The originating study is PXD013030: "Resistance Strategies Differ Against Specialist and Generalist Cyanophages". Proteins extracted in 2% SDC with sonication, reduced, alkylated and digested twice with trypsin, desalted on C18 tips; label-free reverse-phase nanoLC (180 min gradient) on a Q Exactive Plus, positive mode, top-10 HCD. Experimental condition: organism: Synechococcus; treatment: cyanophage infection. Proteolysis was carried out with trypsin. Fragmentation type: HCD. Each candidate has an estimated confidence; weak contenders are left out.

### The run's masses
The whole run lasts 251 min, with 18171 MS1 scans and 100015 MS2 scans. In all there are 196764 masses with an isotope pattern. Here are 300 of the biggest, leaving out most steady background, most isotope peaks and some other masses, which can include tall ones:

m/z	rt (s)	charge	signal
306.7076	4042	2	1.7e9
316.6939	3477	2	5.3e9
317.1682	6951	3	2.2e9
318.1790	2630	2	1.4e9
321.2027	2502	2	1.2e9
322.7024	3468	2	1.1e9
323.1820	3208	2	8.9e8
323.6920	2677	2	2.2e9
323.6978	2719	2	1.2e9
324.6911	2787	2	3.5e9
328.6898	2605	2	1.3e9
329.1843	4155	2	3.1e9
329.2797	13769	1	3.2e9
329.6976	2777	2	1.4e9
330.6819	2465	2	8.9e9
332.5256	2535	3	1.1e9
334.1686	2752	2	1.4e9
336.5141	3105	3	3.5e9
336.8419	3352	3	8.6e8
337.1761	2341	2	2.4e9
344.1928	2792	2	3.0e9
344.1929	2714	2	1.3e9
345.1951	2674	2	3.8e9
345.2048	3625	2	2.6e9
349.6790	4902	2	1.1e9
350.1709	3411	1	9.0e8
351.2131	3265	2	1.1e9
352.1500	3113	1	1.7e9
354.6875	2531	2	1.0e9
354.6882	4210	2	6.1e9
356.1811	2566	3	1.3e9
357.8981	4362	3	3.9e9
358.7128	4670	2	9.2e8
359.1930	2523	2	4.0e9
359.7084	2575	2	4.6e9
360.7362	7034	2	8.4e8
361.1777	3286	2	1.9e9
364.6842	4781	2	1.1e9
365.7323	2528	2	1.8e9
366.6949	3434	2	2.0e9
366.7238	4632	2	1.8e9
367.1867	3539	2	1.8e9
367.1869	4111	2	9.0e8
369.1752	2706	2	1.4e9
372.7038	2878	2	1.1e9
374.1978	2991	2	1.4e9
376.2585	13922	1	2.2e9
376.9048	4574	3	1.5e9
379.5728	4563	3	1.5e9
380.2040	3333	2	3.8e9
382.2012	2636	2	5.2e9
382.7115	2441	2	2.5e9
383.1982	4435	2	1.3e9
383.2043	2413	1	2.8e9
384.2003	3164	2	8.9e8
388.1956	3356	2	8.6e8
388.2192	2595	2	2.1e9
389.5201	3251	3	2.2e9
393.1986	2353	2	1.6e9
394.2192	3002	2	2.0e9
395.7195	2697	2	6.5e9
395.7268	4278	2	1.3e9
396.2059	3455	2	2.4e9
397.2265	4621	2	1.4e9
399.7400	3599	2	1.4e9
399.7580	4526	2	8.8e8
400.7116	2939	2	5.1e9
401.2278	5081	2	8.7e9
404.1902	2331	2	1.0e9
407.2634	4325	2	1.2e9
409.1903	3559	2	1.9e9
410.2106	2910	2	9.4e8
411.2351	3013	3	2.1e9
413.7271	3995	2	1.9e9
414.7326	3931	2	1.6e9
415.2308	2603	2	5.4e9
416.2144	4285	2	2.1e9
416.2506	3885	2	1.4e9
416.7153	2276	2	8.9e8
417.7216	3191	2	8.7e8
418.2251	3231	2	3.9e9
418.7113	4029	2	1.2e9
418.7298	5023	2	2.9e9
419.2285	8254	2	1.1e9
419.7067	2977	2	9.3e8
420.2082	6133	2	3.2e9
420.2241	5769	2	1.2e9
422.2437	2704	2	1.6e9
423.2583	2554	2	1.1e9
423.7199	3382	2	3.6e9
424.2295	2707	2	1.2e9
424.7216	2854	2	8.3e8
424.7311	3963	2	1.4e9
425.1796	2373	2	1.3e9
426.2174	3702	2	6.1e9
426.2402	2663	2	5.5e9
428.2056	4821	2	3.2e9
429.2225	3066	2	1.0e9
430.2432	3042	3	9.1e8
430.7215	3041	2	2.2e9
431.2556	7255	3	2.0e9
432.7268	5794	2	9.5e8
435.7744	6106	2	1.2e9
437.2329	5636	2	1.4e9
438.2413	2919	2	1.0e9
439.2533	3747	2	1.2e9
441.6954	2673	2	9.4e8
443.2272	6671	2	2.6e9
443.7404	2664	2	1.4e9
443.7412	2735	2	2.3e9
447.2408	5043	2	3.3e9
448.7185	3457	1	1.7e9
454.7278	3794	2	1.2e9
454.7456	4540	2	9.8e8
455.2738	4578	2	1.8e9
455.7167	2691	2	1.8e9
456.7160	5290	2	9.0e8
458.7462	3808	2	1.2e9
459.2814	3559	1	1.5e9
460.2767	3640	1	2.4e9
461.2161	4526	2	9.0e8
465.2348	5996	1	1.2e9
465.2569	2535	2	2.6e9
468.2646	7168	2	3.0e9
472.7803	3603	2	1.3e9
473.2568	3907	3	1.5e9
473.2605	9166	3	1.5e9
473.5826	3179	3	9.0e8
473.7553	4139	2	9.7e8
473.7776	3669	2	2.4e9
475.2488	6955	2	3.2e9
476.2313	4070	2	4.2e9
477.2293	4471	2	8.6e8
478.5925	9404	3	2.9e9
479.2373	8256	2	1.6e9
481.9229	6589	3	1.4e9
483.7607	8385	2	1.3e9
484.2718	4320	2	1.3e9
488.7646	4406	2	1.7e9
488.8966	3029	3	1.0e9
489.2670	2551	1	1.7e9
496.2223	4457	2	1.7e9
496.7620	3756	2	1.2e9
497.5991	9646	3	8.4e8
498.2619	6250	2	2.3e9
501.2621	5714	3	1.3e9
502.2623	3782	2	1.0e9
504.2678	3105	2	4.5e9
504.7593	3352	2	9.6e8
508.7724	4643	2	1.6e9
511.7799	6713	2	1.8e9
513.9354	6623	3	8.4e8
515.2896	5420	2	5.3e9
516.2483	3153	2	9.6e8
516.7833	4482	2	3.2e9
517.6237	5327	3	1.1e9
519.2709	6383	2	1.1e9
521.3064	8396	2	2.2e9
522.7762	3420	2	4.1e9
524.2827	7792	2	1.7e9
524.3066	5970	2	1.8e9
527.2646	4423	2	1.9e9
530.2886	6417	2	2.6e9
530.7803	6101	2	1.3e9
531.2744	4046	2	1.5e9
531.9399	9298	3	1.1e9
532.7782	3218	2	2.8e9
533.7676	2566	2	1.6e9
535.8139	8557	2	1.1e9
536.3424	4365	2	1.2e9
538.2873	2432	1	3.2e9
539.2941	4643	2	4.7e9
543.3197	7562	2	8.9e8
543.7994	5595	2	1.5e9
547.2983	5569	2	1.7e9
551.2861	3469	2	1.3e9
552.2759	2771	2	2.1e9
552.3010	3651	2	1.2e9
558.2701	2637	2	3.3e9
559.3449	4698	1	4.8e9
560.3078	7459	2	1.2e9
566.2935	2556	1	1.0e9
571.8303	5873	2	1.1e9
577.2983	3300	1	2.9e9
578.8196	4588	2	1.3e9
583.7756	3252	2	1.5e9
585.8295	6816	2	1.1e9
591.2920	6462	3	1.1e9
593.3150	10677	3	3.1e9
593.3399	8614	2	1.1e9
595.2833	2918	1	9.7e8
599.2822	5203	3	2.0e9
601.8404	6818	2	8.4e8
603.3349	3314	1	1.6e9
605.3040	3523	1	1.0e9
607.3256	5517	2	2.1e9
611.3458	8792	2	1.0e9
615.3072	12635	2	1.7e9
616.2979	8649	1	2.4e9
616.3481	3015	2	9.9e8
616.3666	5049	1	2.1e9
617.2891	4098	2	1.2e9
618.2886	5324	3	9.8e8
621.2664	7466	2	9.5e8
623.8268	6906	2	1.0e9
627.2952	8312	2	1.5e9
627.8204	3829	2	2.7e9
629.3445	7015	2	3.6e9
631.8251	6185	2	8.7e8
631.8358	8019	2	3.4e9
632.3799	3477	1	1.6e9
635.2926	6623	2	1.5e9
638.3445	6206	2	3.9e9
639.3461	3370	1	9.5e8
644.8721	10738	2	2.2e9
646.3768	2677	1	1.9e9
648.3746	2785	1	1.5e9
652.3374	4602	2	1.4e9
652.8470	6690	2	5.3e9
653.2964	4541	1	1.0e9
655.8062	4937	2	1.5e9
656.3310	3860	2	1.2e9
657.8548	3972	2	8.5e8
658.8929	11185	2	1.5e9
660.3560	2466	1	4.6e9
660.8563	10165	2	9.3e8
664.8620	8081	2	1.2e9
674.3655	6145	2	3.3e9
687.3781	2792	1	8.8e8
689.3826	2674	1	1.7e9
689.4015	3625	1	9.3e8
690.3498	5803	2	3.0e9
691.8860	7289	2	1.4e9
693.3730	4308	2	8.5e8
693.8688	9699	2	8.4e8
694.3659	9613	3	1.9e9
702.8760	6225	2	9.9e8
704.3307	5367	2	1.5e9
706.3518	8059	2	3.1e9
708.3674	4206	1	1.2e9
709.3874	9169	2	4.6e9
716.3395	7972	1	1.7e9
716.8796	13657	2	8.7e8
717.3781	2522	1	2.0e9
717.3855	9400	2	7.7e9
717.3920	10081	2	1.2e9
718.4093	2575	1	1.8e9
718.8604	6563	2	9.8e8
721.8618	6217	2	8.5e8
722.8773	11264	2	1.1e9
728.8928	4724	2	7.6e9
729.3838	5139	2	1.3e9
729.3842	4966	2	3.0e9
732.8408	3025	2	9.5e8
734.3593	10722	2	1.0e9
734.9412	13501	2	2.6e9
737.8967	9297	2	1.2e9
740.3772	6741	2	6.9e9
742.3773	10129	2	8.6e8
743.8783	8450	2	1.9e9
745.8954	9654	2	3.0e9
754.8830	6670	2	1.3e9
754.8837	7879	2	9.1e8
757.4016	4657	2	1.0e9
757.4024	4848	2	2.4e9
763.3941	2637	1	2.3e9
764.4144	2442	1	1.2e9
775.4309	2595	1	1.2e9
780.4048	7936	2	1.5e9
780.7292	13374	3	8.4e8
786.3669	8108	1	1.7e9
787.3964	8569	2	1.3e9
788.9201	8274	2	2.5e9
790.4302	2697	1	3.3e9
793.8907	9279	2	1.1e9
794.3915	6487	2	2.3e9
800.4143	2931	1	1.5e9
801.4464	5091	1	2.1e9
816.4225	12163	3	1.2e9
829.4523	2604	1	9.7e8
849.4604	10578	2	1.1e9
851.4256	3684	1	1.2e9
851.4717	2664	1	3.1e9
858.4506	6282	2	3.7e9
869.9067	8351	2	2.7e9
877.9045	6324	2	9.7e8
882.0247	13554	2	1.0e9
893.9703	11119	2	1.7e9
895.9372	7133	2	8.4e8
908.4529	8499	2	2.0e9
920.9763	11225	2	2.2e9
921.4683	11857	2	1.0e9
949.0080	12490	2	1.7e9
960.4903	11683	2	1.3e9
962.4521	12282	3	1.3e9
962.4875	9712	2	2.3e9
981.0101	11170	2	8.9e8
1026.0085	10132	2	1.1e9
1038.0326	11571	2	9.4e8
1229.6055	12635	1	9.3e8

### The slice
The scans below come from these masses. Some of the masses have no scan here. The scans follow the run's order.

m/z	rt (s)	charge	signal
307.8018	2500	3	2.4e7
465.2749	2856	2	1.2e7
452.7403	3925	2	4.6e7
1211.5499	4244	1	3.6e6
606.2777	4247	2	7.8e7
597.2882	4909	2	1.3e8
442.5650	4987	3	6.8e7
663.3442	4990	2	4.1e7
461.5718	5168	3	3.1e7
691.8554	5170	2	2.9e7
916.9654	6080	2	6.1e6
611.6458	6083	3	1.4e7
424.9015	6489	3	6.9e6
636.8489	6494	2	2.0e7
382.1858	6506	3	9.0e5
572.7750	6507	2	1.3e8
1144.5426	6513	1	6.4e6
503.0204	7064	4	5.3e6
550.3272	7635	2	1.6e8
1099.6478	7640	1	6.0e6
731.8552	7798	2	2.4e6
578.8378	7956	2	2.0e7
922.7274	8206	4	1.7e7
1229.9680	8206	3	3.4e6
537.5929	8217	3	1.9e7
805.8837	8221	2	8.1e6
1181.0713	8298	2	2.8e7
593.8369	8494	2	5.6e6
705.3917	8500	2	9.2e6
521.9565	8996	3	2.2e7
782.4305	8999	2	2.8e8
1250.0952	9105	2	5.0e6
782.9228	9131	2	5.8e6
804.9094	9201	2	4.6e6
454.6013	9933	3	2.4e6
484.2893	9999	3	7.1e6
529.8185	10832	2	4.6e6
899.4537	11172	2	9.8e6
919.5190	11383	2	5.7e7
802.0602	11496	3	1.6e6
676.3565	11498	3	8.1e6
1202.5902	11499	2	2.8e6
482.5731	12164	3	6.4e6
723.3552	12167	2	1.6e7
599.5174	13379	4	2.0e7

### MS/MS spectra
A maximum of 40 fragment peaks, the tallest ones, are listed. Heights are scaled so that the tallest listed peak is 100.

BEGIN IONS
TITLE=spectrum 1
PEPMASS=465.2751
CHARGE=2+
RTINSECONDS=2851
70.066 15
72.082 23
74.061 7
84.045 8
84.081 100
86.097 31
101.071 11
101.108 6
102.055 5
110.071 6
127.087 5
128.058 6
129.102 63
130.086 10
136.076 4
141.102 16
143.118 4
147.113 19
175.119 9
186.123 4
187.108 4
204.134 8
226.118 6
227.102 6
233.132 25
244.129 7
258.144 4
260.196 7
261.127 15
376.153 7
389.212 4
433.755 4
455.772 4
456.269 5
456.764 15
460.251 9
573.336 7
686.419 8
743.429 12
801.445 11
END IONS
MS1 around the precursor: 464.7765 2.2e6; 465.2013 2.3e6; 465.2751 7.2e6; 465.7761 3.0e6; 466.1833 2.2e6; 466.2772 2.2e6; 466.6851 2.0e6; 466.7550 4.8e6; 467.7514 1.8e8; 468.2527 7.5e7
Call: KDLLANQK
Estimated confidence: 99%
Peaks accounted for:
84.045: Q-NH3 immonium
84.081: K-NH3 immonium
86.097: L/I immonium
101.071: Q immonium
101.108: a1
129.102: y1-H2O
130.086: y1-NH3
147.113: y1
226.118: b2-H2O
227.102: b2-NH3
244.129: b2
258.144: y2-NH3
389.212: y3
456.269: precursor-H2O^2
456.764: precursor-NH3^2
460.251: y4
573.336: y5
686.419: y6
801.445: y7

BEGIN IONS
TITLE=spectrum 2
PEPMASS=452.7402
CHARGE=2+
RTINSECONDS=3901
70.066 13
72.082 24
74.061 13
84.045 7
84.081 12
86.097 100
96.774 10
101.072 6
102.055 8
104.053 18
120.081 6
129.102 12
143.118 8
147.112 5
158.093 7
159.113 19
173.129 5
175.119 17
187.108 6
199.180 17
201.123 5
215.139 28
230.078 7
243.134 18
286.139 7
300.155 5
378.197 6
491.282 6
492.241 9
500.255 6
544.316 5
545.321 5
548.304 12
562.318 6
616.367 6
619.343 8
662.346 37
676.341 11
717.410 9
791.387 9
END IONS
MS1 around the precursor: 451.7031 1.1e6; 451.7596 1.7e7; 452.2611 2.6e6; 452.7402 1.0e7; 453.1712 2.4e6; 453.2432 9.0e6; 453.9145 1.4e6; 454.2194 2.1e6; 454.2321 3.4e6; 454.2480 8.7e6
Call: LEGIESTR
Estimated confidence: 99%
Peaks accounted for:
74.061: T immonium
84.045: E-H2O immonium
86.097: L/I immonium
102.055: E immonium
158.093: y1-NH3
175.119: y1
215.139: a2
243.134: b2
300.155: b3
492.241: y4
662.346: y6
791.387: y7

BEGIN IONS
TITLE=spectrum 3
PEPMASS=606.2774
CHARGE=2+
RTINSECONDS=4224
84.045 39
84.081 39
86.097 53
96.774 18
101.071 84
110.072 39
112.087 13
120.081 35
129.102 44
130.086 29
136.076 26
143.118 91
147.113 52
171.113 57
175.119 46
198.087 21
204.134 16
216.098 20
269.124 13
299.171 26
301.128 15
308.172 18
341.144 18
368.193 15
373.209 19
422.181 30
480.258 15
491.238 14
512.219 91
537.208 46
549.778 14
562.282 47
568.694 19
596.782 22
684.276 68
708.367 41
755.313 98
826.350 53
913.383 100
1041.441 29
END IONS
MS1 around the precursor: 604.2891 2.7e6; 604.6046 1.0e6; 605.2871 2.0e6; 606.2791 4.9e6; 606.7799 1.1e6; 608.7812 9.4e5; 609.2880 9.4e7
Call: AVQSAAFDC[+57.0215]SR
Estimated confidence: 99%
Peaks accounted for:
84.045: Q-NH3 immonium
101.071: Q immonium
112.087: R-NH3 immonium
120.081: F immonium
143.118: a2
171.113: b2
175.119: y1
198.087: int QS-H2O
216.098: int QS
299.171: b3
368.193: b4-H2O
422.181: y3
512.219: y9-H2O^2
537.208: y4
684.276: y5
755.313: y6
826.350: y7
913.383: y8
1041.441: y9

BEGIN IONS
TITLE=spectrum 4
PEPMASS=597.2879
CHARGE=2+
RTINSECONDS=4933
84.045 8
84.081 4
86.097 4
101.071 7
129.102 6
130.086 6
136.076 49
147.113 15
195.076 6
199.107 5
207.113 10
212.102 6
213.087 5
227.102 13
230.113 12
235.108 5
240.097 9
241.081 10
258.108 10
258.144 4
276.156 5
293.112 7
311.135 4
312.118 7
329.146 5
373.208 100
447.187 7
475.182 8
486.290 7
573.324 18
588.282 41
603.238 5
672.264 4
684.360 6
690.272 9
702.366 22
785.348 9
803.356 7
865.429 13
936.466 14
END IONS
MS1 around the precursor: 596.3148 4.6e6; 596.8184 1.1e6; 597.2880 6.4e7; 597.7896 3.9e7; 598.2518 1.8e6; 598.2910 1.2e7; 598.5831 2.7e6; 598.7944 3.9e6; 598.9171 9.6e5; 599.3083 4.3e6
Call: QEAYESIPEK
Estimated confidence: 99%
Peaks accounted for:
84.045: E-H2O immonium
84.081: K-NH3 immonium
86.097: L/I immonium
101.071: a1
129.102: y1-H2O
130.086: y1-NH3
136.076: Y immonium
147.113: y1
199.107: int PE-CO
207.113: int AY-CO
227.102: int PE
230.113: a2
235.108: int AY
240.097: b2-H2O
241.081: b2-NH3
258.108: b2
258.144: y2-H2O
276.156: y2
293.112: int YE
311.135: b3-H2O
312.118: b3-NH3
329.146: b3
373.208: y3
475.182: b4-NH3
486.290: y4
573.324: y5
588.282: precursor-H2O^2
603.238: b5-H2O
684.360: y6-H2O
690.272: b6-H2O
702.366: y6
803.356: b7-H2O
865.429: y7
936.466: y8

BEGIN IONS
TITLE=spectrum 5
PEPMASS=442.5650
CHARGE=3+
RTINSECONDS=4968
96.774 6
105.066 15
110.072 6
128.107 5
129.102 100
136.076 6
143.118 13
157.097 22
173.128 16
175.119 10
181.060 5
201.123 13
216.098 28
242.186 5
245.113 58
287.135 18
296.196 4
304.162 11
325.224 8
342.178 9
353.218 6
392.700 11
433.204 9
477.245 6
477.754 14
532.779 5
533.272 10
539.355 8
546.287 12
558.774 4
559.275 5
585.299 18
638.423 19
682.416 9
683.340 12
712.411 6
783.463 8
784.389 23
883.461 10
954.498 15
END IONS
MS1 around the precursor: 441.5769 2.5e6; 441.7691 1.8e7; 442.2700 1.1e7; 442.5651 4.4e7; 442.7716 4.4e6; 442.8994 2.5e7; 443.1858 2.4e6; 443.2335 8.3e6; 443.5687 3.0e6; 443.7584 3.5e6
Call: GVSQAVTHIEER
Estimated confidence: 99%
Peaks accounted for:
110.072: H immonium
129.102: a2
157.097: b2
173.128: int VT-CO
175.119: y1
201.123: int VT
216.098: int SQ
287.135: y2-NH3
304.162: y2
342.178: y5^2
392.700: y6^2
433.204: y3
477.754: y8^2
532.779: y9-H2O^2
533.272: y9-NH3^2
546.287: y4
585.299: y10^2
683.340: y5
784.389: y6
883.461: y7
954.498: y8

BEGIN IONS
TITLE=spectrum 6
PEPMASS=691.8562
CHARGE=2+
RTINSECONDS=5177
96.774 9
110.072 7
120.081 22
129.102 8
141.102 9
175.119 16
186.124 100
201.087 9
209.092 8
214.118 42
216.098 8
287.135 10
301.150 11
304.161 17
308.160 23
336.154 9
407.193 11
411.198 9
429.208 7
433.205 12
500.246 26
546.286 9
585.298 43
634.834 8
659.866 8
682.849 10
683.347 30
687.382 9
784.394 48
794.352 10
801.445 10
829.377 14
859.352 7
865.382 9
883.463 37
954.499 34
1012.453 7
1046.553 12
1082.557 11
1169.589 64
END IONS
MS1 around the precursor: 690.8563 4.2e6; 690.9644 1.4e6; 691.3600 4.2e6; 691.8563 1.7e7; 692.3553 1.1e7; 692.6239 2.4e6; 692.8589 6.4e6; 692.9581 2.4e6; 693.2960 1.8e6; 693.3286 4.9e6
Compared with scan 5, the neutral mass is about 57.02 Da heavier. Shared peaks include scan 5's y2, y3, y4, y5, y6, y7, y8 and y10^2. Moved by the same mass: scan 5's b2 to 214.118.
Call: [+57.0215]-GVSQAVTHIEER
Estimated confidence: 85%
Lower-ranked matches: something else, 15%
Peaks accounted for:
110.072: H immonium
175.119: y1
186.124: a2
214.118: b2
216.098: int SQ
287.135: y2-NH3
301.150: b3
304.161: y2
411.198: b4-H2O
429.208: b4
433.205: y3
500.246: b5
546.286: y4
585.298: y10^2
634.834: y11^2
682.849: precursor-H2O^2
683.347: y5
784.394: y6
883.463: y7
954.499: y8
1082.557: y9
1169.589: y10

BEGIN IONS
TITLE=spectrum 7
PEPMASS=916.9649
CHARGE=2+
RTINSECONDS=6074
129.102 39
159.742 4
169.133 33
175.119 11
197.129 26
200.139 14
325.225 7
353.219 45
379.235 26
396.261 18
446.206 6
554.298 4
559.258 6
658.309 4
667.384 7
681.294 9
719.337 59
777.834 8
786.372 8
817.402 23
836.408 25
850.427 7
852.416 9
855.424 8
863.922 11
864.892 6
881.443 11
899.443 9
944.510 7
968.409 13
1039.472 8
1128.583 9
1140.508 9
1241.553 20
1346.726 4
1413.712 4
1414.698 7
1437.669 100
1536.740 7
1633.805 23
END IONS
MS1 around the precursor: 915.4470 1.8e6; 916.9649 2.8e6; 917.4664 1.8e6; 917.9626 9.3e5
Call: AKPVPVTTATWAC[+57.0215]STDK
Estimated confidence: 99%
Peaks accounted for:
129.102: y1-H2O
169.133: int PV-CO
197.129: int PV
200.139: b2
325.225: int KPV
379.235: b4-NH3
396.261: b4
681.294: y6
719.337: y13^2
817.402: y15^2
881.443: y16^2
968.409: y8
1039.472: y9
1140.508: y10
1241.553: y11
1437.669: y13
1536.740: y14
1633.805: y15

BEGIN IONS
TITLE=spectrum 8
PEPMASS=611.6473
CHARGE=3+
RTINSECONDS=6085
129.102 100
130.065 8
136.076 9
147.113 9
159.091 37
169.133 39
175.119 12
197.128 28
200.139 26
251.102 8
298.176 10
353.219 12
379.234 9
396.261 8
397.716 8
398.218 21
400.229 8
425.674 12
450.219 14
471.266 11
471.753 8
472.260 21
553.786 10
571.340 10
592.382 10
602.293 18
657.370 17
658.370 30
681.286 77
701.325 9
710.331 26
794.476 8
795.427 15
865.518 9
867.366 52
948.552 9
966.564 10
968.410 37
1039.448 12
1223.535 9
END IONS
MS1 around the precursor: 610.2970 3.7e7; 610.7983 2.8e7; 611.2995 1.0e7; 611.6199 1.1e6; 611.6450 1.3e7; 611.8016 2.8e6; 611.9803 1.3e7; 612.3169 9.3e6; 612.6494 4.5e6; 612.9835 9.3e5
Same neutral mass as scan 7, in a different charge state and at about the same time. Recurring here: that scan's b2, b4, y6 and y8.
Call: AKPVPVTTATWAC[+57.0215]STDK
Estimated confidence: 99%
Peaks accounted for:
129.102: y1-H2O
147.113: y1
159.091: W immonium
169.133: int PV-CO
197.128: int PV
200.139: b2
298.176: int PVT
379.234: b4-NH3
396.261: b4
425.674: y7-NH3^2
450.219: y4
592.382: b6
681.286: y6
710.331: y13-H2O^2
794.476: b8
865.518: b9
867.366: y7
948.552: b10-H2O
966.564: b10
968.410: y8
1039.448: y9
1223.535: y11-H2O

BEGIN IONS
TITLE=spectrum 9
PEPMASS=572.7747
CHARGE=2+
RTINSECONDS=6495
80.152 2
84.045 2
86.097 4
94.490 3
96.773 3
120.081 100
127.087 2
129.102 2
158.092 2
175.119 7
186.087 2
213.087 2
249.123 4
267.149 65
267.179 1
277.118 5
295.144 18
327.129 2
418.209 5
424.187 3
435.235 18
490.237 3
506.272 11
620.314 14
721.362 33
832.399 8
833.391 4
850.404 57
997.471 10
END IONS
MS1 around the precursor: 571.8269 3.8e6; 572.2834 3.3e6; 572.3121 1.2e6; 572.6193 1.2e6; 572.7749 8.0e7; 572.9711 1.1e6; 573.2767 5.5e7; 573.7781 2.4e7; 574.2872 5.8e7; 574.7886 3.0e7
Call: FFETNAPYR
Estimated confidence: 99%
Peaks accounted for:
84.045: E-H2O immonium
120.081: F immonium
158.092: y1-NH3
175.119: y1
186.087: int NA
249.123: int FE-CO
267.149: a2
277.118: int FE
295.144: b2
418.209: y3-NH3
424.187: b3
435.235: y3
490.237: y8-H2O^2
506.272: y4
620.314: y5
721.362: y6
832.399: y7-H2O
850.404: y7
997.471: y8

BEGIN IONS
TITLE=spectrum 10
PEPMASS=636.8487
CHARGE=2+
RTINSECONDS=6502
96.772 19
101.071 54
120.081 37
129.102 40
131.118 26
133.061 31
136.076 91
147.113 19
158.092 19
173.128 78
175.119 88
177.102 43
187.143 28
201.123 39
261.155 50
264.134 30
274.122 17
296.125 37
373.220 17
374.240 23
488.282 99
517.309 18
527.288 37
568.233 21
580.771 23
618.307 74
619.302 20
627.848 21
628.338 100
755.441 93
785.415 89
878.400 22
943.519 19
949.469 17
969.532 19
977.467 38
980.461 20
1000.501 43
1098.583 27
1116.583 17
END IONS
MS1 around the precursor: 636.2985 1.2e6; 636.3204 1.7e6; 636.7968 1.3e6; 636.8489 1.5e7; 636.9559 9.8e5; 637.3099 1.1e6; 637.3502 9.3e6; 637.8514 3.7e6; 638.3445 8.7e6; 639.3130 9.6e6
Call: RLELASDLAER
Estimated confidence: 90%
Peaks accounted for:
158.092: y1-NH3
175.119: y1
488.282: y4
627.848: precursor-H2O^2
628.338: precursor-NH3^2
785.415: b7
969.532: b9
1098.583: b10
1116.583: y10

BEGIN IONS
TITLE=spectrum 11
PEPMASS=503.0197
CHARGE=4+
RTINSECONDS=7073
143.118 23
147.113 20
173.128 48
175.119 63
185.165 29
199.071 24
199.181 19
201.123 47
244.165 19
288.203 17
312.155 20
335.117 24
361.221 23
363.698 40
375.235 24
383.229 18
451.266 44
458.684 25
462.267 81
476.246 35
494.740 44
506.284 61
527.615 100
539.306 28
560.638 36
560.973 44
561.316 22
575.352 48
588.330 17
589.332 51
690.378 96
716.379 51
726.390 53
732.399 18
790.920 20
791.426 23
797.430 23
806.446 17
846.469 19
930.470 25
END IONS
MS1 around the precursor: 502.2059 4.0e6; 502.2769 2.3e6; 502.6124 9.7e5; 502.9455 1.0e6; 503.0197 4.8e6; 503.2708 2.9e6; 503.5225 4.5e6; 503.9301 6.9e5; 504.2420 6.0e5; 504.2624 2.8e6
Call: ESLVAARPQM[+15.9949]IAHLDSVR
Estimated confidence: 90%
Peaks accounted for:
175.119: y1
199.071: b2-H2O
312.155: b3-H2O
361.221: y3
363.698: y6^2
476.246: y4
527.615: y14^3
560.638: y15^3
560.973: y15^3 M+1
589.332: y5
726.390: y6
790.920: y14^2
791.426: y14^2 M+1
797.430: y7
806.446: b8-H2O

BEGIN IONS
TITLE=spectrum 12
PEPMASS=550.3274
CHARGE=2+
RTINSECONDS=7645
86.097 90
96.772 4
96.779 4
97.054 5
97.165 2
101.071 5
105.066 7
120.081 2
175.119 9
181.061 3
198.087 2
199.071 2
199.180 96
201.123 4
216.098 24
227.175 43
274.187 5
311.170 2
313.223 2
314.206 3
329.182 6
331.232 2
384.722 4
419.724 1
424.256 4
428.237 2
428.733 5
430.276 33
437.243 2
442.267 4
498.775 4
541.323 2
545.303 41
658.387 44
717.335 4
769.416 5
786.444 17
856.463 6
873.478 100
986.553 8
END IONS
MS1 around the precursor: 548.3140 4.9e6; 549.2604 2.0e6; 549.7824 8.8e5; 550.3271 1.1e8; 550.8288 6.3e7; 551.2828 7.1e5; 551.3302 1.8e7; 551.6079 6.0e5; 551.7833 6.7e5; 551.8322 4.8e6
Call: LLSQIDGVVR
Estimated confidence: 99%
Peaks accounted for:
86.097: L/I immonium
101.071: Q immonium
175.119: y1
198.087: int SQ-H2O
199.180: a2
201.123: int LS
216.098: int SQ
227.175: b2
274.187: y2
311.170: int LSQ-H2O
314.206: b3
329.182: int LSQ
384.722: y7-H2O^2
424.256: b4-H2O
428.237: y8-H2O^2
428.733: y8-NH3^2
430.276: y4
437.243: y8^2
442.267: b4
541.323: precursor-H2O^2
545.303: y5
658.387: y6
769.416: y7-NH3
786.444: y7
873.478: y8
986.553: y9

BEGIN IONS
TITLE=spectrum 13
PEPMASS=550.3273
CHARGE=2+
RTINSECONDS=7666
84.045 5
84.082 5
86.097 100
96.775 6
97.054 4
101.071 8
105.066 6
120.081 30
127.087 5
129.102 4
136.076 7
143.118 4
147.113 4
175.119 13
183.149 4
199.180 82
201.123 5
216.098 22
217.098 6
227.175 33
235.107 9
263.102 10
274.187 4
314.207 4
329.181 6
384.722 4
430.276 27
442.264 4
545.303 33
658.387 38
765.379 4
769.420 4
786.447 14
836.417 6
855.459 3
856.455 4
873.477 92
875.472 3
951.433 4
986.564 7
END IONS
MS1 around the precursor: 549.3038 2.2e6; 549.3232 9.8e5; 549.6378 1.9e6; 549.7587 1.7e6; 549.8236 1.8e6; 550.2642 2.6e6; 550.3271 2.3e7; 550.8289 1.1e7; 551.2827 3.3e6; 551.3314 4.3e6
The same precursor as scan 12 and at about the same time. Recurring here: scan 12's y1, y2, y4, y5, y6, y7, y8 and y9.
Call: LLSQIDGVVR
Estimated confidence: 99%
Peaks accounted for:
84.045: Q-NH3 immonium
86.097: L/I immonium
101.071: Q immonium
175.119: y1
199.180: a2
201.123: int LS
216.098: int SQ
227.175: b2
274.187: y2
314.207: b3
329.181: int LSQ
384.722: y7-H2O^2
430.276: y4
442.264: b4
545.303: y5
658.387: y6
769.420: y7-NH3
786.447: y7
855.459: y8-H2O
856.455: y8-NH3
873.477: y8
986.564: y9

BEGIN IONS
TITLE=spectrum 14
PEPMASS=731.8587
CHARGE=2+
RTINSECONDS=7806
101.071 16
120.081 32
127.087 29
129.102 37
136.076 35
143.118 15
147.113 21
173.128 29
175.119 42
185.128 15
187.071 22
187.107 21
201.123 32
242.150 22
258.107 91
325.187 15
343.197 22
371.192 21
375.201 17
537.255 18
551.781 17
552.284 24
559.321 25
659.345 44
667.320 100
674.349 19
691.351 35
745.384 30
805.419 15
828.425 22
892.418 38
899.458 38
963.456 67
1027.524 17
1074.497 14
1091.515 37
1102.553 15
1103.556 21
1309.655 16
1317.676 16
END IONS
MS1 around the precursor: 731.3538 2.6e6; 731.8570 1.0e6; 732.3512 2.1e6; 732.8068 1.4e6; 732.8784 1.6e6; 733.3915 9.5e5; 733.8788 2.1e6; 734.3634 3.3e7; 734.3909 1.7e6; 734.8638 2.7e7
Call: ADALQAM[+15.9949]ADALAER isolated at M+1
Estimated confidence: 99%
Peaks accounted for:
101.071: Q immonium
175.119: y1
185.128: int AL
187.071: b2
242.150: int LQ
258.107: b3
343.197: a4
371.192: b4
375.201: y3
537.255: y10-H2O^2
559.321: y5
674.349: y6
745.384: y7
828.425: y8-CH4SO
892.418: y8
899.458: y9-CH4SO
963.456: y9
1074.497: y10-NH3
1091.515: y10

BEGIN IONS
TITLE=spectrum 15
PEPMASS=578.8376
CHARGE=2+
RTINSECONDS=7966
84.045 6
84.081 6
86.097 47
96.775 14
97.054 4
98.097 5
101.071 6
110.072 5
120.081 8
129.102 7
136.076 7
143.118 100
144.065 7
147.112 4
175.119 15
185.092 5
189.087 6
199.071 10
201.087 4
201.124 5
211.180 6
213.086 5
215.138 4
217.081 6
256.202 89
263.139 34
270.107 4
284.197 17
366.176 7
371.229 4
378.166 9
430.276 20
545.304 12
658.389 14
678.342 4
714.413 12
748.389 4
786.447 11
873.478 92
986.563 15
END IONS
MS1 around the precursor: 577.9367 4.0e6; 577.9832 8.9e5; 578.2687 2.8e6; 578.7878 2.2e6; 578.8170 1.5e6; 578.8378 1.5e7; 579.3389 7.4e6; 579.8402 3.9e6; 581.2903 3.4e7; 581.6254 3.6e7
Compared with scan 12, the neutral mass is about 57.02 Da heavier. The peaks in common include that scan's y1, y4, y5, y6, y7, y8 and y9. Shifted by that mass: scan 12's b2 to 284.197, b3 to 371.229.
Call: [+57.0215]-LLSQIDGVVR
Estimated confidence: 85%
Lower-ranked matches: something else, 15%
Peaks accounted for:
84.045: Q-NH3 immonium
86.097: L/I immonium
101.071: Q immonium
143.118: a1
175.119: y1
201.124: int LS
256.202: a2
284.197: b2
371.229: b3
430.276: y4
545.304: y5
658.389: y6
786.447: y7
873.478: y8
986.563: y9

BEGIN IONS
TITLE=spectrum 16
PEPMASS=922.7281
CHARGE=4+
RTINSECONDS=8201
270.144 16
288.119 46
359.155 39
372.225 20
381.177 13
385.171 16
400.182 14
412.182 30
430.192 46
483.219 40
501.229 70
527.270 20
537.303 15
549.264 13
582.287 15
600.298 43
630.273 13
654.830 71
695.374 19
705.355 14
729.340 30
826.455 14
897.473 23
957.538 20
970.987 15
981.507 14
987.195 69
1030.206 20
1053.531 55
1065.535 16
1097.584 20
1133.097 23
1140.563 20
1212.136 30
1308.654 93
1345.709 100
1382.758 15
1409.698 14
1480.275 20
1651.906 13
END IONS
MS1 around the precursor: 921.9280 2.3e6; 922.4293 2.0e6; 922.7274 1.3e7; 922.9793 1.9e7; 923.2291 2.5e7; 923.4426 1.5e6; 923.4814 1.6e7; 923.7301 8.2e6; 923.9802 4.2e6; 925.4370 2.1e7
Call: TDAAAAVEPTAPAVSAPVKPTVSFTPASPSSSSHVKPQ
Estimated confidence: 90%
Peaks accounted for:
270.144: int PTA
288.119: b3
359.155: b4
372.225: y3
412.182: b5-H2O
430.192: b5
483.219: b6-H2O
501.229: b6
527.270: y10^2
537.303: int PTAPAV
582.287: b7-H2O
600.298: b7
654.830: y13^2
705.355: y14^2
729.340: b8
897.473: y27^3
970.987: y19^2
987.195: y30^3
1030.206: y31^3
1053.531: y10
1133.097: y22^2
1140.563: y11
1212.136: y24^2
1308.654: y13
1345.709: y27^2
1409.698: y14
1480.275: y30^2

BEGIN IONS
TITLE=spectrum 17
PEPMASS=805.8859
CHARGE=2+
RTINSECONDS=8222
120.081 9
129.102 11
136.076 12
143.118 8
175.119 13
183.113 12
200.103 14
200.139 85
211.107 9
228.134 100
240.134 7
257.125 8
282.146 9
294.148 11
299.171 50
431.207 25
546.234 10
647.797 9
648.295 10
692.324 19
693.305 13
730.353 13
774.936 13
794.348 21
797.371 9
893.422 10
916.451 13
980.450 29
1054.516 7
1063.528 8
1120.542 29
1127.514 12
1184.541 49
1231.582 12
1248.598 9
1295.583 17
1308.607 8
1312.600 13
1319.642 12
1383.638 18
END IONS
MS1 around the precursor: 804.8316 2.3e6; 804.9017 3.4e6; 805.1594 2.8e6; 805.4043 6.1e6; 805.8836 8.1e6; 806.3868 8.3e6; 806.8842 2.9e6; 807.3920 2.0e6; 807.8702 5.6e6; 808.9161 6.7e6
Call: NLAQGFSVTFDHM[+15.9949]K
Estimated confidence: 99%
Peaks accounted for:
120.081: F immonium
129.102: y1-H2O
200.103: int AQ
200.139: a2
211.107: b2-NH3
228.134: b2
257.125: int AQG
282.146: b3-NH3
294.148: y2
299.171: b3
431.207: y3
546.234: y4
647.797: y11-H2O^2
648.295: y11-NH3^2
692.324: y12^2
693.305: y5
730.353: y6-CH4SO
794.348: y6
797.371: precursor-NH3^2
893.422: y7
916.451: y8-CH4SO
980.450: y8
1120.542: y10-CH4SO
1127.514: y9
1184.541: y10
1248.598: y11-CH4SO
1295.583: y11-NH3
1312.600: y11
1319.642: y12-CH4SO
1383.638: y12

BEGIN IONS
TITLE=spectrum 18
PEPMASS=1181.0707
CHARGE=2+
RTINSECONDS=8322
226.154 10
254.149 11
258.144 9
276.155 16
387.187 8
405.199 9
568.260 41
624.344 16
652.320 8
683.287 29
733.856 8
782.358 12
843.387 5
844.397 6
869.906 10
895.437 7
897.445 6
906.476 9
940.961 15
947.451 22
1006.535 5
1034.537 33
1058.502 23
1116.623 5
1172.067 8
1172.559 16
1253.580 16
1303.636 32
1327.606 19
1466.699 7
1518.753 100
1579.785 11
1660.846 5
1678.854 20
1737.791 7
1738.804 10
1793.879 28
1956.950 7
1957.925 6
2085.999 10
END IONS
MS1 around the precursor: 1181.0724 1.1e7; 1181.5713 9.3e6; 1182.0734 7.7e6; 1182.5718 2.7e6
Call: [+57.0215]-PVVDRPANQPGDYLVDYEEK
Estimated confidence: 65%
Lower-ranked matches: something else, 35%
Peaks accounted for:
226.154: a2
254.149: b2
258.144: y2-H2O
276.155: y2
387.187: y3-H2O
405.199: y3
568.260: y4
624.344: b5
652.320: b12^2
683.287: y5
733.856: b13^2
782.358: y6
895.437: y7
897.445: b16^2
906.476: b8
947.451: y16^2
1006.535: a9
1034.537: b9
1058.502: y8
1172.067: precursor-H2O^2
1172.559: precursor-NH3^2
1303.636: b12
1327.606: y11
1466.699: b13
1579.785: b14
1660.846: b15-H2O
1678.854: b15
1737.791: y15
1738.804: y15 M+1
1793.879: b16
1956.950: b17
2085.999: b18

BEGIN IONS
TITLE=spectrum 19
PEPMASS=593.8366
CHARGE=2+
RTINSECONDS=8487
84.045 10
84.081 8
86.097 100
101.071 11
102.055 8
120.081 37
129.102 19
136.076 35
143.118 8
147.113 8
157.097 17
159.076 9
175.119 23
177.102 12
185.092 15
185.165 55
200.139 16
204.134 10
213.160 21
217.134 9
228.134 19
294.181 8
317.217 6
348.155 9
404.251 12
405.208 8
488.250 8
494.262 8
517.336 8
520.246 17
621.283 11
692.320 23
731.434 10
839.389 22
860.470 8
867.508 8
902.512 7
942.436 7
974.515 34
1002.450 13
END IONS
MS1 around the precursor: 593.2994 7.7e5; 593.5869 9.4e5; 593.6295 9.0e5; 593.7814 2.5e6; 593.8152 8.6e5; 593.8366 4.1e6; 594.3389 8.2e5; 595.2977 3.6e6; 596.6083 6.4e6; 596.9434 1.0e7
Call: VLNEDVLSLGK
Estimated confidence: 99%
Peaks accounted for:
84.045: E-H2O immonium
84.081: K-NH3 immonium
86.097: L/I immonium
102.055: E immonium
129.102: y1-H2O
147.113: y1
185.165: a2
200.139: int LN-CO
204.134: y2
213.160: b2
228.134: int LN
317.217: y3
404.251: y4
517.336: y5
731.434: y7
860.470: y8
974.515: y9

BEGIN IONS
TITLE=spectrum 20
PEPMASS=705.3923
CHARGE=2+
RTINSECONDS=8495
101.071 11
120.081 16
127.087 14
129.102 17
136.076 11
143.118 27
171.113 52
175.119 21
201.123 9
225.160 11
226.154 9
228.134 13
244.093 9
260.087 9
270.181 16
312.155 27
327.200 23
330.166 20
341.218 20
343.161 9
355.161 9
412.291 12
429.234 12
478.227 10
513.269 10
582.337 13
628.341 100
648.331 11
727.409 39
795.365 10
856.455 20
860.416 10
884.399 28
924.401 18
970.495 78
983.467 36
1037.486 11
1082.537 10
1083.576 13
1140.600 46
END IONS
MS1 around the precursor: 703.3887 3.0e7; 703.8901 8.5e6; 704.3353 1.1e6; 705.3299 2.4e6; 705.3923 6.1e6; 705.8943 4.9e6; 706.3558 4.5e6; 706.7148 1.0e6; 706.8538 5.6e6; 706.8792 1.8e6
Call: VAVGINEVPS[+27.9949]GLAR
Estimated confidence: 85%
Lower-ranked matches: something else, 15%
Peaks accounted for:
143.118: a2
171.113: b2
175.119: y1
228.134: int IN
244.093: int NE
270.181: b3
312.155: int VPS[+27.9949]
327.200: b4
341.218: int AVGI
343.161: int NEV
628.341: y6
727.409: y7
856.455: y8
970.495: y9
1083.576: y10
1140.600: y11

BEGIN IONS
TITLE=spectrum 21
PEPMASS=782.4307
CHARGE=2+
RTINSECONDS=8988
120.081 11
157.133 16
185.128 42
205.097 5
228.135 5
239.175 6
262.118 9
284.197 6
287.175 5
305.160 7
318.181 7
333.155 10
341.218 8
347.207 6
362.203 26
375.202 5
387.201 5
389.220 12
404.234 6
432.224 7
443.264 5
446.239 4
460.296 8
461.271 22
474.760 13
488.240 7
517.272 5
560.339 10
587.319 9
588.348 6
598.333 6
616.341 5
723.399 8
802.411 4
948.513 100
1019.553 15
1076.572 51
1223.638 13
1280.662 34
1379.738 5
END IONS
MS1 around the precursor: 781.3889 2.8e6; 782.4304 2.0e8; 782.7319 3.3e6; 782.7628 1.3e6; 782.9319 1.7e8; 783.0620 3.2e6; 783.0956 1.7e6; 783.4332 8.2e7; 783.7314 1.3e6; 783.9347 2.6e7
Call: LAVGFGAPQYVVSQK
Estimated confidence: 99%
Peaks accounted for:
120.081: F immonium
157.133: a2
185.128: b2
205.097: int GF
228.135: int AVG
262.118: int GFG
284.197: b3
333.155: int GFGA
341.218: b4
362.203: y3
375.202: int AVGF
443.264: y4-H2O
461.271: y4
474.760: y8^2
560.339: y5
587.319: int PQYVV
588.348: a7
598.333: b7-H2O
616.341: b7
723.399: y6
948.513: y8
1019.553: y9
1076.572: y10
1223.638: y11
1280.662: y12
1379.738: y13

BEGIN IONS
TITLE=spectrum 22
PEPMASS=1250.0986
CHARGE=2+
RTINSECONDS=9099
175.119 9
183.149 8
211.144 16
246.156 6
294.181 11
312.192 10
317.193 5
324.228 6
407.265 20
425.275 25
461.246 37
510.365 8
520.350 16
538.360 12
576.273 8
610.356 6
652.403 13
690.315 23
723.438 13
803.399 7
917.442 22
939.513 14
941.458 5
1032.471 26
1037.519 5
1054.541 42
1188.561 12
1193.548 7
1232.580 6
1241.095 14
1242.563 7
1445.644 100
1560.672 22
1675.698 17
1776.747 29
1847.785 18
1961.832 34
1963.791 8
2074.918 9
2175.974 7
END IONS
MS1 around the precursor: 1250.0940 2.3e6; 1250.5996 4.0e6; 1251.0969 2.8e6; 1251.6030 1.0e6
Call: no peptide assigned

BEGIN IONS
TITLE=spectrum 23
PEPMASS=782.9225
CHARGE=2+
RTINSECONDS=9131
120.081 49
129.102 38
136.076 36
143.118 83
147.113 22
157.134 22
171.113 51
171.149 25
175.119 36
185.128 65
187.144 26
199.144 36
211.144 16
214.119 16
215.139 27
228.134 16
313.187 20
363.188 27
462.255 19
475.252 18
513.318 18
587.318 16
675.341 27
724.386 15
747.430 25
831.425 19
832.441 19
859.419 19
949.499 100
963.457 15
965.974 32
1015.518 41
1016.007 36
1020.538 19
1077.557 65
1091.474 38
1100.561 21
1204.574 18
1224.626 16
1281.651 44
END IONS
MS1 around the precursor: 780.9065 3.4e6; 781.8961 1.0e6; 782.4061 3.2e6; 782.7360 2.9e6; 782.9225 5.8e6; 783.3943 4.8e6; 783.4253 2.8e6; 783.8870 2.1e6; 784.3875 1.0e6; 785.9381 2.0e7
Compared with scan 21, this peptide measures about 0.98 Da heavier. Recurring here: scan 21's b2. Moved by the same mass, divided by the ion's charge: that scan's y3 to 363.188, y4 to 462.255, y6 to 724.386, y8 to 949.499, y8^2 to 475.252.
Call: LAVGFGAPQYVVSQ[+0.9840]K
Estimated confidence: 98%
Peaks accounted for:
120.081: F immonium
129.102: y1-H2O
136.076: Y immonium
143.118: int AV-CO
147.113: y1
157.134: a2
171.113: int AV
171.149: int VV-CO
185.128: b2
199.144: int VV
228.134: int AVG
363.188: y3
462.255: y4
475.252: y8^2
587.318: int PQYVV
724.386: y6
949.499: y8
1020.538: y9
1077.557: y10
1224.626: y11
1281.651: y12

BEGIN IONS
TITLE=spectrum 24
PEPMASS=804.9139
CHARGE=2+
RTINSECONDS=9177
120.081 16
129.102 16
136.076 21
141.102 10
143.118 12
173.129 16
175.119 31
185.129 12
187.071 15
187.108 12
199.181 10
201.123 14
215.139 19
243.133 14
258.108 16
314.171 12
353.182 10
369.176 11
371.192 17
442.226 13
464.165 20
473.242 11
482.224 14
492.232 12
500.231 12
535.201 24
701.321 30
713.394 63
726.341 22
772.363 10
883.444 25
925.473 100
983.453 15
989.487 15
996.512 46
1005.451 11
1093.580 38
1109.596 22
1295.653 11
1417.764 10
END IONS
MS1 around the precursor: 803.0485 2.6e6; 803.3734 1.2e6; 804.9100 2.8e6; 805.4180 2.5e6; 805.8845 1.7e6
Call: ELAGELAPDPLNVDR
Estimated confidence: 99%
Peaks accounted for:
175.119: y1
185.129: int LA
187.071: int GE
215.139: a2
243.133: b2
258.108: int AGE
314.171: b3
353.182: b4-H2O
371.192: b4
482.224: b5-H2O
500.231: b5
713.394: y6
925.473: y8
996.512: y9
1109.596: y10
1295.653: y12

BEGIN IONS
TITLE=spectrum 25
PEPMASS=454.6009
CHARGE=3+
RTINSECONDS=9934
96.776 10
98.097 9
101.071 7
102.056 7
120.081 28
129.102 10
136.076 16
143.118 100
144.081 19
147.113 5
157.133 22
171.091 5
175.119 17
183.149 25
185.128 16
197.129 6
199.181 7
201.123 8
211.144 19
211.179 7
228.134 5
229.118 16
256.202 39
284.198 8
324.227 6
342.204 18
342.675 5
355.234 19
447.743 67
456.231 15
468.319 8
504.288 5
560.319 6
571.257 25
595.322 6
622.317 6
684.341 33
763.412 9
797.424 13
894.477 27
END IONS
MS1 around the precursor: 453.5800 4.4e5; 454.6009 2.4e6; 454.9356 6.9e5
Call: [+57.0215]-IIALPLLDSHGR
Estimated confidence: 70%
Lower-ranked matches: something else, 30%
Peaks accounted for:
143.118: a1
157.133: int IA-CO
175.119: y1
183.149: int LP-CO
185.128: int IA
201.123: int LD-CO
211.144: int LP
229.118: int LD
256.202: a2
284.198: b2
324.227: int LPL
342.204: int LLD
342.675: y6^2
355.234: b3
447.743: y8^2
456.231: y4
468.319: b4
504.288: y9^2
571.257: y5
684.341: y6
797.424: y7
894.477: y8

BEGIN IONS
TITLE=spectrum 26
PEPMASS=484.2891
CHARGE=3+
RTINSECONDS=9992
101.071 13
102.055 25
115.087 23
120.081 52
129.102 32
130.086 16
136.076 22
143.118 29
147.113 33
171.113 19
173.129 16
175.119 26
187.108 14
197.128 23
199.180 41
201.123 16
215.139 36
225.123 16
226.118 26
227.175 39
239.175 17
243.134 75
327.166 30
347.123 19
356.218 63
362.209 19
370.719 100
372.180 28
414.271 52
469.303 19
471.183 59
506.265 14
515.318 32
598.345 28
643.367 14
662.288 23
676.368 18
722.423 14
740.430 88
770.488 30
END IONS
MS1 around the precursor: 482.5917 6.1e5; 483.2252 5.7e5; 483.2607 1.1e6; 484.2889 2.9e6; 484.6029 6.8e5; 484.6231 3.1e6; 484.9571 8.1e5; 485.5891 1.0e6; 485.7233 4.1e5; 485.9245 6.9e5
Call: ILEIEIPQTPAVK
Estimated confidence: 99%
Peaks accounted for:
101.071: Q immonium
102.055: E immonium
129.102: y1-H2O
130.086: y1-NH3
143.118: int AV-CO
147.113: y1
171.113: int AV
199.180: a2
215.139: int LE-CO
225.123: int LE-H2O
226.118: int PQ
227.175: b2
243.134: int LE
327.166: int PQT
356.218: b3
362.209: y7-NH3^2
370.719: y7^2
414.271: y4
469.303: b4
515.318: y5
598.345: b5
722.423: y7-H2O
740.430: y7

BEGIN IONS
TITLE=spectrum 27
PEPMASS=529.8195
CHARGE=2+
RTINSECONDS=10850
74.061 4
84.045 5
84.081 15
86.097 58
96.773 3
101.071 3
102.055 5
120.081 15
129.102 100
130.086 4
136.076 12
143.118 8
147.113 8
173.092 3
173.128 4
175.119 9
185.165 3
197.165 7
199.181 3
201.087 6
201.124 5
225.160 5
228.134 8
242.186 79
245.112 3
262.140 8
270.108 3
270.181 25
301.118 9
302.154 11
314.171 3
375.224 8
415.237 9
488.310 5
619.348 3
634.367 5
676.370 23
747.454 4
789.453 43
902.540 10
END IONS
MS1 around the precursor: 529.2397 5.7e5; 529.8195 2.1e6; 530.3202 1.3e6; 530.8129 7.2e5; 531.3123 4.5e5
Call: [+57.0215]-VLIGMLLDK
Estimated confidence: 85%
Lower-ranked matches: something else, 15%
Peaks accounted for:
84.081: K-NH3 immonium
86.097: L/I immonium
129.102: a1
130.086: y1-NH3
147.113: y1
242.186: a2
245.112: y2-NH3
262.140: y2
270.181: b2
302.154: int IGM
375.224: y3
415.237: int LIGM
488.310: y4
619.348: y5
676.370: y6
789.453: y7
902.540: y8

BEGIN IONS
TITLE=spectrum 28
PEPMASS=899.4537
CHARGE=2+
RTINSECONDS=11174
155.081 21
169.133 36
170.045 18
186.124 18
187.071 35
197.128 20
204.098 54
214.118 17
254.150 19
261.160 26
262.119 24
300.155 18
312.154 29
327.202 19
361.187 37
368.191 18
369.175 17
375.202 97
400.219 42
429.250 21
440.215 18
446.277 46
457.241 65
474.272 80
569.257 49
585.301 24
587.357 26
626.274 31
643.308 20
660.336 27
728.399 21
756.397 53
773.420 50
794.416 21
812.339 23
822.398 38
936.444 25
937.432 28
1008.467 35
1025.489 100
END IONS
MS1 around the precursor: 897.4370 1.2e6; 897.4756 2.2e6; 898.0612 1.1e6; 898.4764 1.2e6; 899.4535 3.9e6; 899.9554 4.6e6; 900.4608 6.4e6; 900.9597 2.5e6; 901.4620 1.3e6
Call: IFNVLGEPVDEQGPVNA
Estimated confidence: 99%
Peaks accounted for:
155.081: int GP
169.133: int PV-CO
186.124: int NV-CO
187.071: y2-NH3
197.128: int PV
204.098: y2
214.118: int NV
254.150: int GPV
261.160: b2
262.119: int FN
300.155: int LGE
312.154: int PVD
327.202: int NVL
361.187: int FNV
368.191: int GPVN
375.202: b3
400.219: y4
440.215: y5-NH3
446.277: a4
457.241: y5
474.272: b4
569.257: int PVDEQ
585.301: y6
587.357: b5
626.274: int PVDEQG
756.397: b7-NH3
773.420: b7
812.339: y8-NH3
1008.467: y10-NH3
1025.489: y10

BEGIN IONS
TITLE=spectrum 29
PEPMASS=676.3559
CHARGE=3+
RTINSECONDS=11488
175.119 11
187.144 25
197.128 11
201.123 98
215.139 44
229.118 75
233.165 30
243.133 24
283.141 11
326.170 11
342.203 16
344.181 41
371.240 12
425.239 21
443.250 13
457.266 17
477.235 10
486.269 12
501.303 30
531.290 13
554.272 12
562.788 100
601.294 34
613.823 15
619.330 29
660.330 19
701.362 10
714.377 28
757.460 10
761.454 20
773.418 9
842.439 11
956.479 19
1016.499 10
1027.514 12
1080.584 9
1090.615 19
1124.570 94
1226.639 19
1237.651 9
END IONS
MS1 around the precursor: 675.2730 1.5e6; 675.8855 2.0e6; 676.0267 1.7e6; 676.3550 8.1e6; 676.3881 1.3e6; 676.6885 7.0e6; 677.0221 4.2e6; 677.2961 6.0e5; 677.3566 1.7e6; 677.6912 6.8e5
Call: M[+15.9949]GLVNAVVPLDQLEAEGVR isolated at M+1
Estimated confidence: 60%
Lower-ranked matches: M[+15.9949]GLVN[+0.9840]AVVPLDQLEAEGVR, 30%
The extra dalton could be deamidation or an isotope peak.
Fragments explained for the first candidate:
175.119: y1
531.290: y5
613.823: y11^2
660.330: y6
701.362: b7
773.418: y7
1016.499: y9
1226.639: y11

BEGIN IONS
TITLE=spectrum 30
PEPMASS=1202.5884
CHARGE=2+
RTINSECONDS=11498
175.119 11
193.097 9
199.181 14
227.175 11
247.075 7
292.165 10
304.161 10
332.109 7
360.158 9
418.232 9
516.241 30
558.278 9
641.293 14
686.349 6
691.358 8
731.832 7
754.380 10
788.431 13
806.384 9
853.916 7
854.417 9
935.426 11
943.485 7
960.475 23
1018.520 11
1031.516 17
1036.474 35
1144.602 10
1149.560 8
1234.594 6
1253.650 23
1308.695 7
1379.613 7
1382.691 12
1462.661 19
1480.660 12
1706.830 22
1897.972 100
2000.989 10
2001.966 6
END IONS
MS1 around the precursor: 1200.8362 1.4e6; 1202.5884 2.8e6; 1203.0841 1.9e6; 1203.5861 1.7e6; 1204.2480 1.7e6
Call: AANFPFC[+57.0215]TIEPNVGTVAVPDER
Estimated confidence: 90%
Peaks accounted for:
175.119: y1
304.161: y2
516.241: y4
686.349: y6
943.485: y9
1253.650: y12
1382.691: y13
2000.989: y18

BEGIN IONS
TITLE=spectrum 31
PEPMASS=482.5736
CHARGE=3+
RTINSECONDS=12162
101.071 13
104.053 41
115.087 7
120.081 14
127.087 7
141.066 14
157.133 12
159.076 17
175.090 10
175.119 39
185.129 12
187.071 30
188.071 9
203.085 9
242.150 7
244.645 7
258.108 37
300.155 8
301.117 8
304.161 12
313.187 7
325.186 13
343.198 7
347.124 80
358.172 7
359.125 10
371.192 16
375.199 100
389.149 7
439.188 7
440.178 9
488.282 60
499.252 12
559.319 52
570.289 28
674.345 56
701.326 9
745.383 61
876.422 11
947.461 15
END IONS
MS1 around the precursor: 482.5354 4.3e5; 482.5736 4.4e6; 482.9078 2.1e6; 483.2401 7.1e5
Call: ADALQAMADALAER
Estimated confidence: 99%
Peaks accounted for:
101.071: Q immonium
104.053: M immonium
157.133: int AL-CO
159.076: a2
175.090: int AM-CO
175.119: y1
185.129: int AL
187.071: b2
203.085: int AM
242.150: int LQ
244.645: y4^2
258.108: b3
300.155: int DAL
304.161: y2
313.187: int ALQ
343.198: a4
358.172: y3-NH3
371.192: b4
375.199: y3
389.149: int AMAD
488.282: y4
499.252: b5
559.319: y5
570.289: b6
674.345: y6
701.326: b7
745.383: y7
876.422: y8
947.461: y9

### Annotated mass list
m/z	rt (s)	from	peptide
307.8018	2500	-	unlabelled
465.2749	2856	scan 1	KDLLANQK
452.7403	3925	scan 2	LEGIESTR
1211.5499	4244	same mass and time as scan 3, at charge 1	AVQSAAFDC[+57.0215]SR
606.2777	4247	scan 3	AVQSAAFDC[+57.0215]SR
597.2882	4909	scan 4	QEAYESIPEK
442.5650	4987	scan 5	GVSQAVTHIEER
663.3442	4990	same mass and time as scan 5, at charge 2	GVSQAVTHIEER
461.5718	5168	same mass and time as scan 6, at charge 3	[+57.0215]-GVSQAVTHIEER
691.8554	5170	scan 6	[+57.0215]-GVSQAVTHIEER
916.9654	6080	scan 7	AKPVPVTTATWAC[+57.0215]STDK
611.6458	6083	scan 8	AKPVPVTTATWAC[+57.0215]STDK
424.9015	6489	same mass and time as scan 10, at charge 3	RLELASDLAER
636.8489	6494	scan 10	RLELASDLAER
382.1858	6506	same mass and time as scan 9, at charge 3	FFETNAPYR
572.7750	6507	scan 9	FFETNAPYR
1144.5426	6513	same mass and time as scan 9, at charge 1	FFETNAPYR
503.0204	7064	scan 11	ESLVAARPQM[+15.9949]IAHLDSVR
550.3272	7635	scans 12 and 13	LLSQIDGVVR
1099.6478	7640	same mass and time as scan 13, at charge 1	LLSQIDGVVR
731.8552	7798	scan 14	ADALQAM[+15.9949]ADALAER isolated at M+1
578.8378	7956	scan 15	[+57.0215]-LLSQIDGVVR
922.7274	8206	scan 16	TDAAAAVEPTAPAVSAPVKPTVSFTPASPSSSSHVKPQ
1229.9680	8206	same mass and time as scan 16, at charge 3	TDAAAAVEPTAPAVSAPVKPTVSFTPASPSSSSHVKPQ
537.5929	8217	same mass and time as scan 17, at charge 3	NLAQGFSVTFDHM[+15.9949]K
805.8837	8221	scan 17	NLAQGFSVTFDHM[+15.9949]K
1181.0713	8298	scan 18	[+57.0215]-PVVDRPANQPGDYLVDYEEK (uncertain)
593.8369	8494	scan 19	VLNEDVLSLGK
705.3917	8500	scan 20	VAVGINEVPS[+27.9949]GLAR
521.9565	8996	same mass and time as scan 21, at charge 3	LAVGFGAPQYVVSQK
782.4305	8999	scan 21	LAVGFGAPQYVVSQK
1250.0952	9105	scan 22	unlabelled
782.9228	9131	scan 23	LAVGFGAPQYVVSQ[+0.9840]K
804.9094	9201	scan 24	ELAGELAPDPLNVDR
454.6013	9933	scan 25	[+57.0215]-IIALPLLDSHGR (uncertain)
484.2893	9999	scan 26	ILEIEIPQTPAVK
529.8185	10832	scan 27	[+57.0215]-VLIGMLLDK
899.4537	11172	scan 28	IFNVLGEPVDEQGPVNA
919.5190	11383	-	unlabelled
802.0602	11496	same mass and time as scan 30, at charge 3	AANFPFC[+57.0215]TIEPNVGTVAVPDER
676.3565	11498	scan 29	M[+15.9949]GLVNAVVPLDQLEAEGVR isolated at M+1 (uncertain)
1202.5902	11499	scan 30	AANFPFC[+57.0215]TIEPNVGTVAVPDER
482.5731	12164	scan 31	ADALQAMADALAER
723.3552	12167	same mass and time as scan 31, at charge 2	ADALQAMADALAER
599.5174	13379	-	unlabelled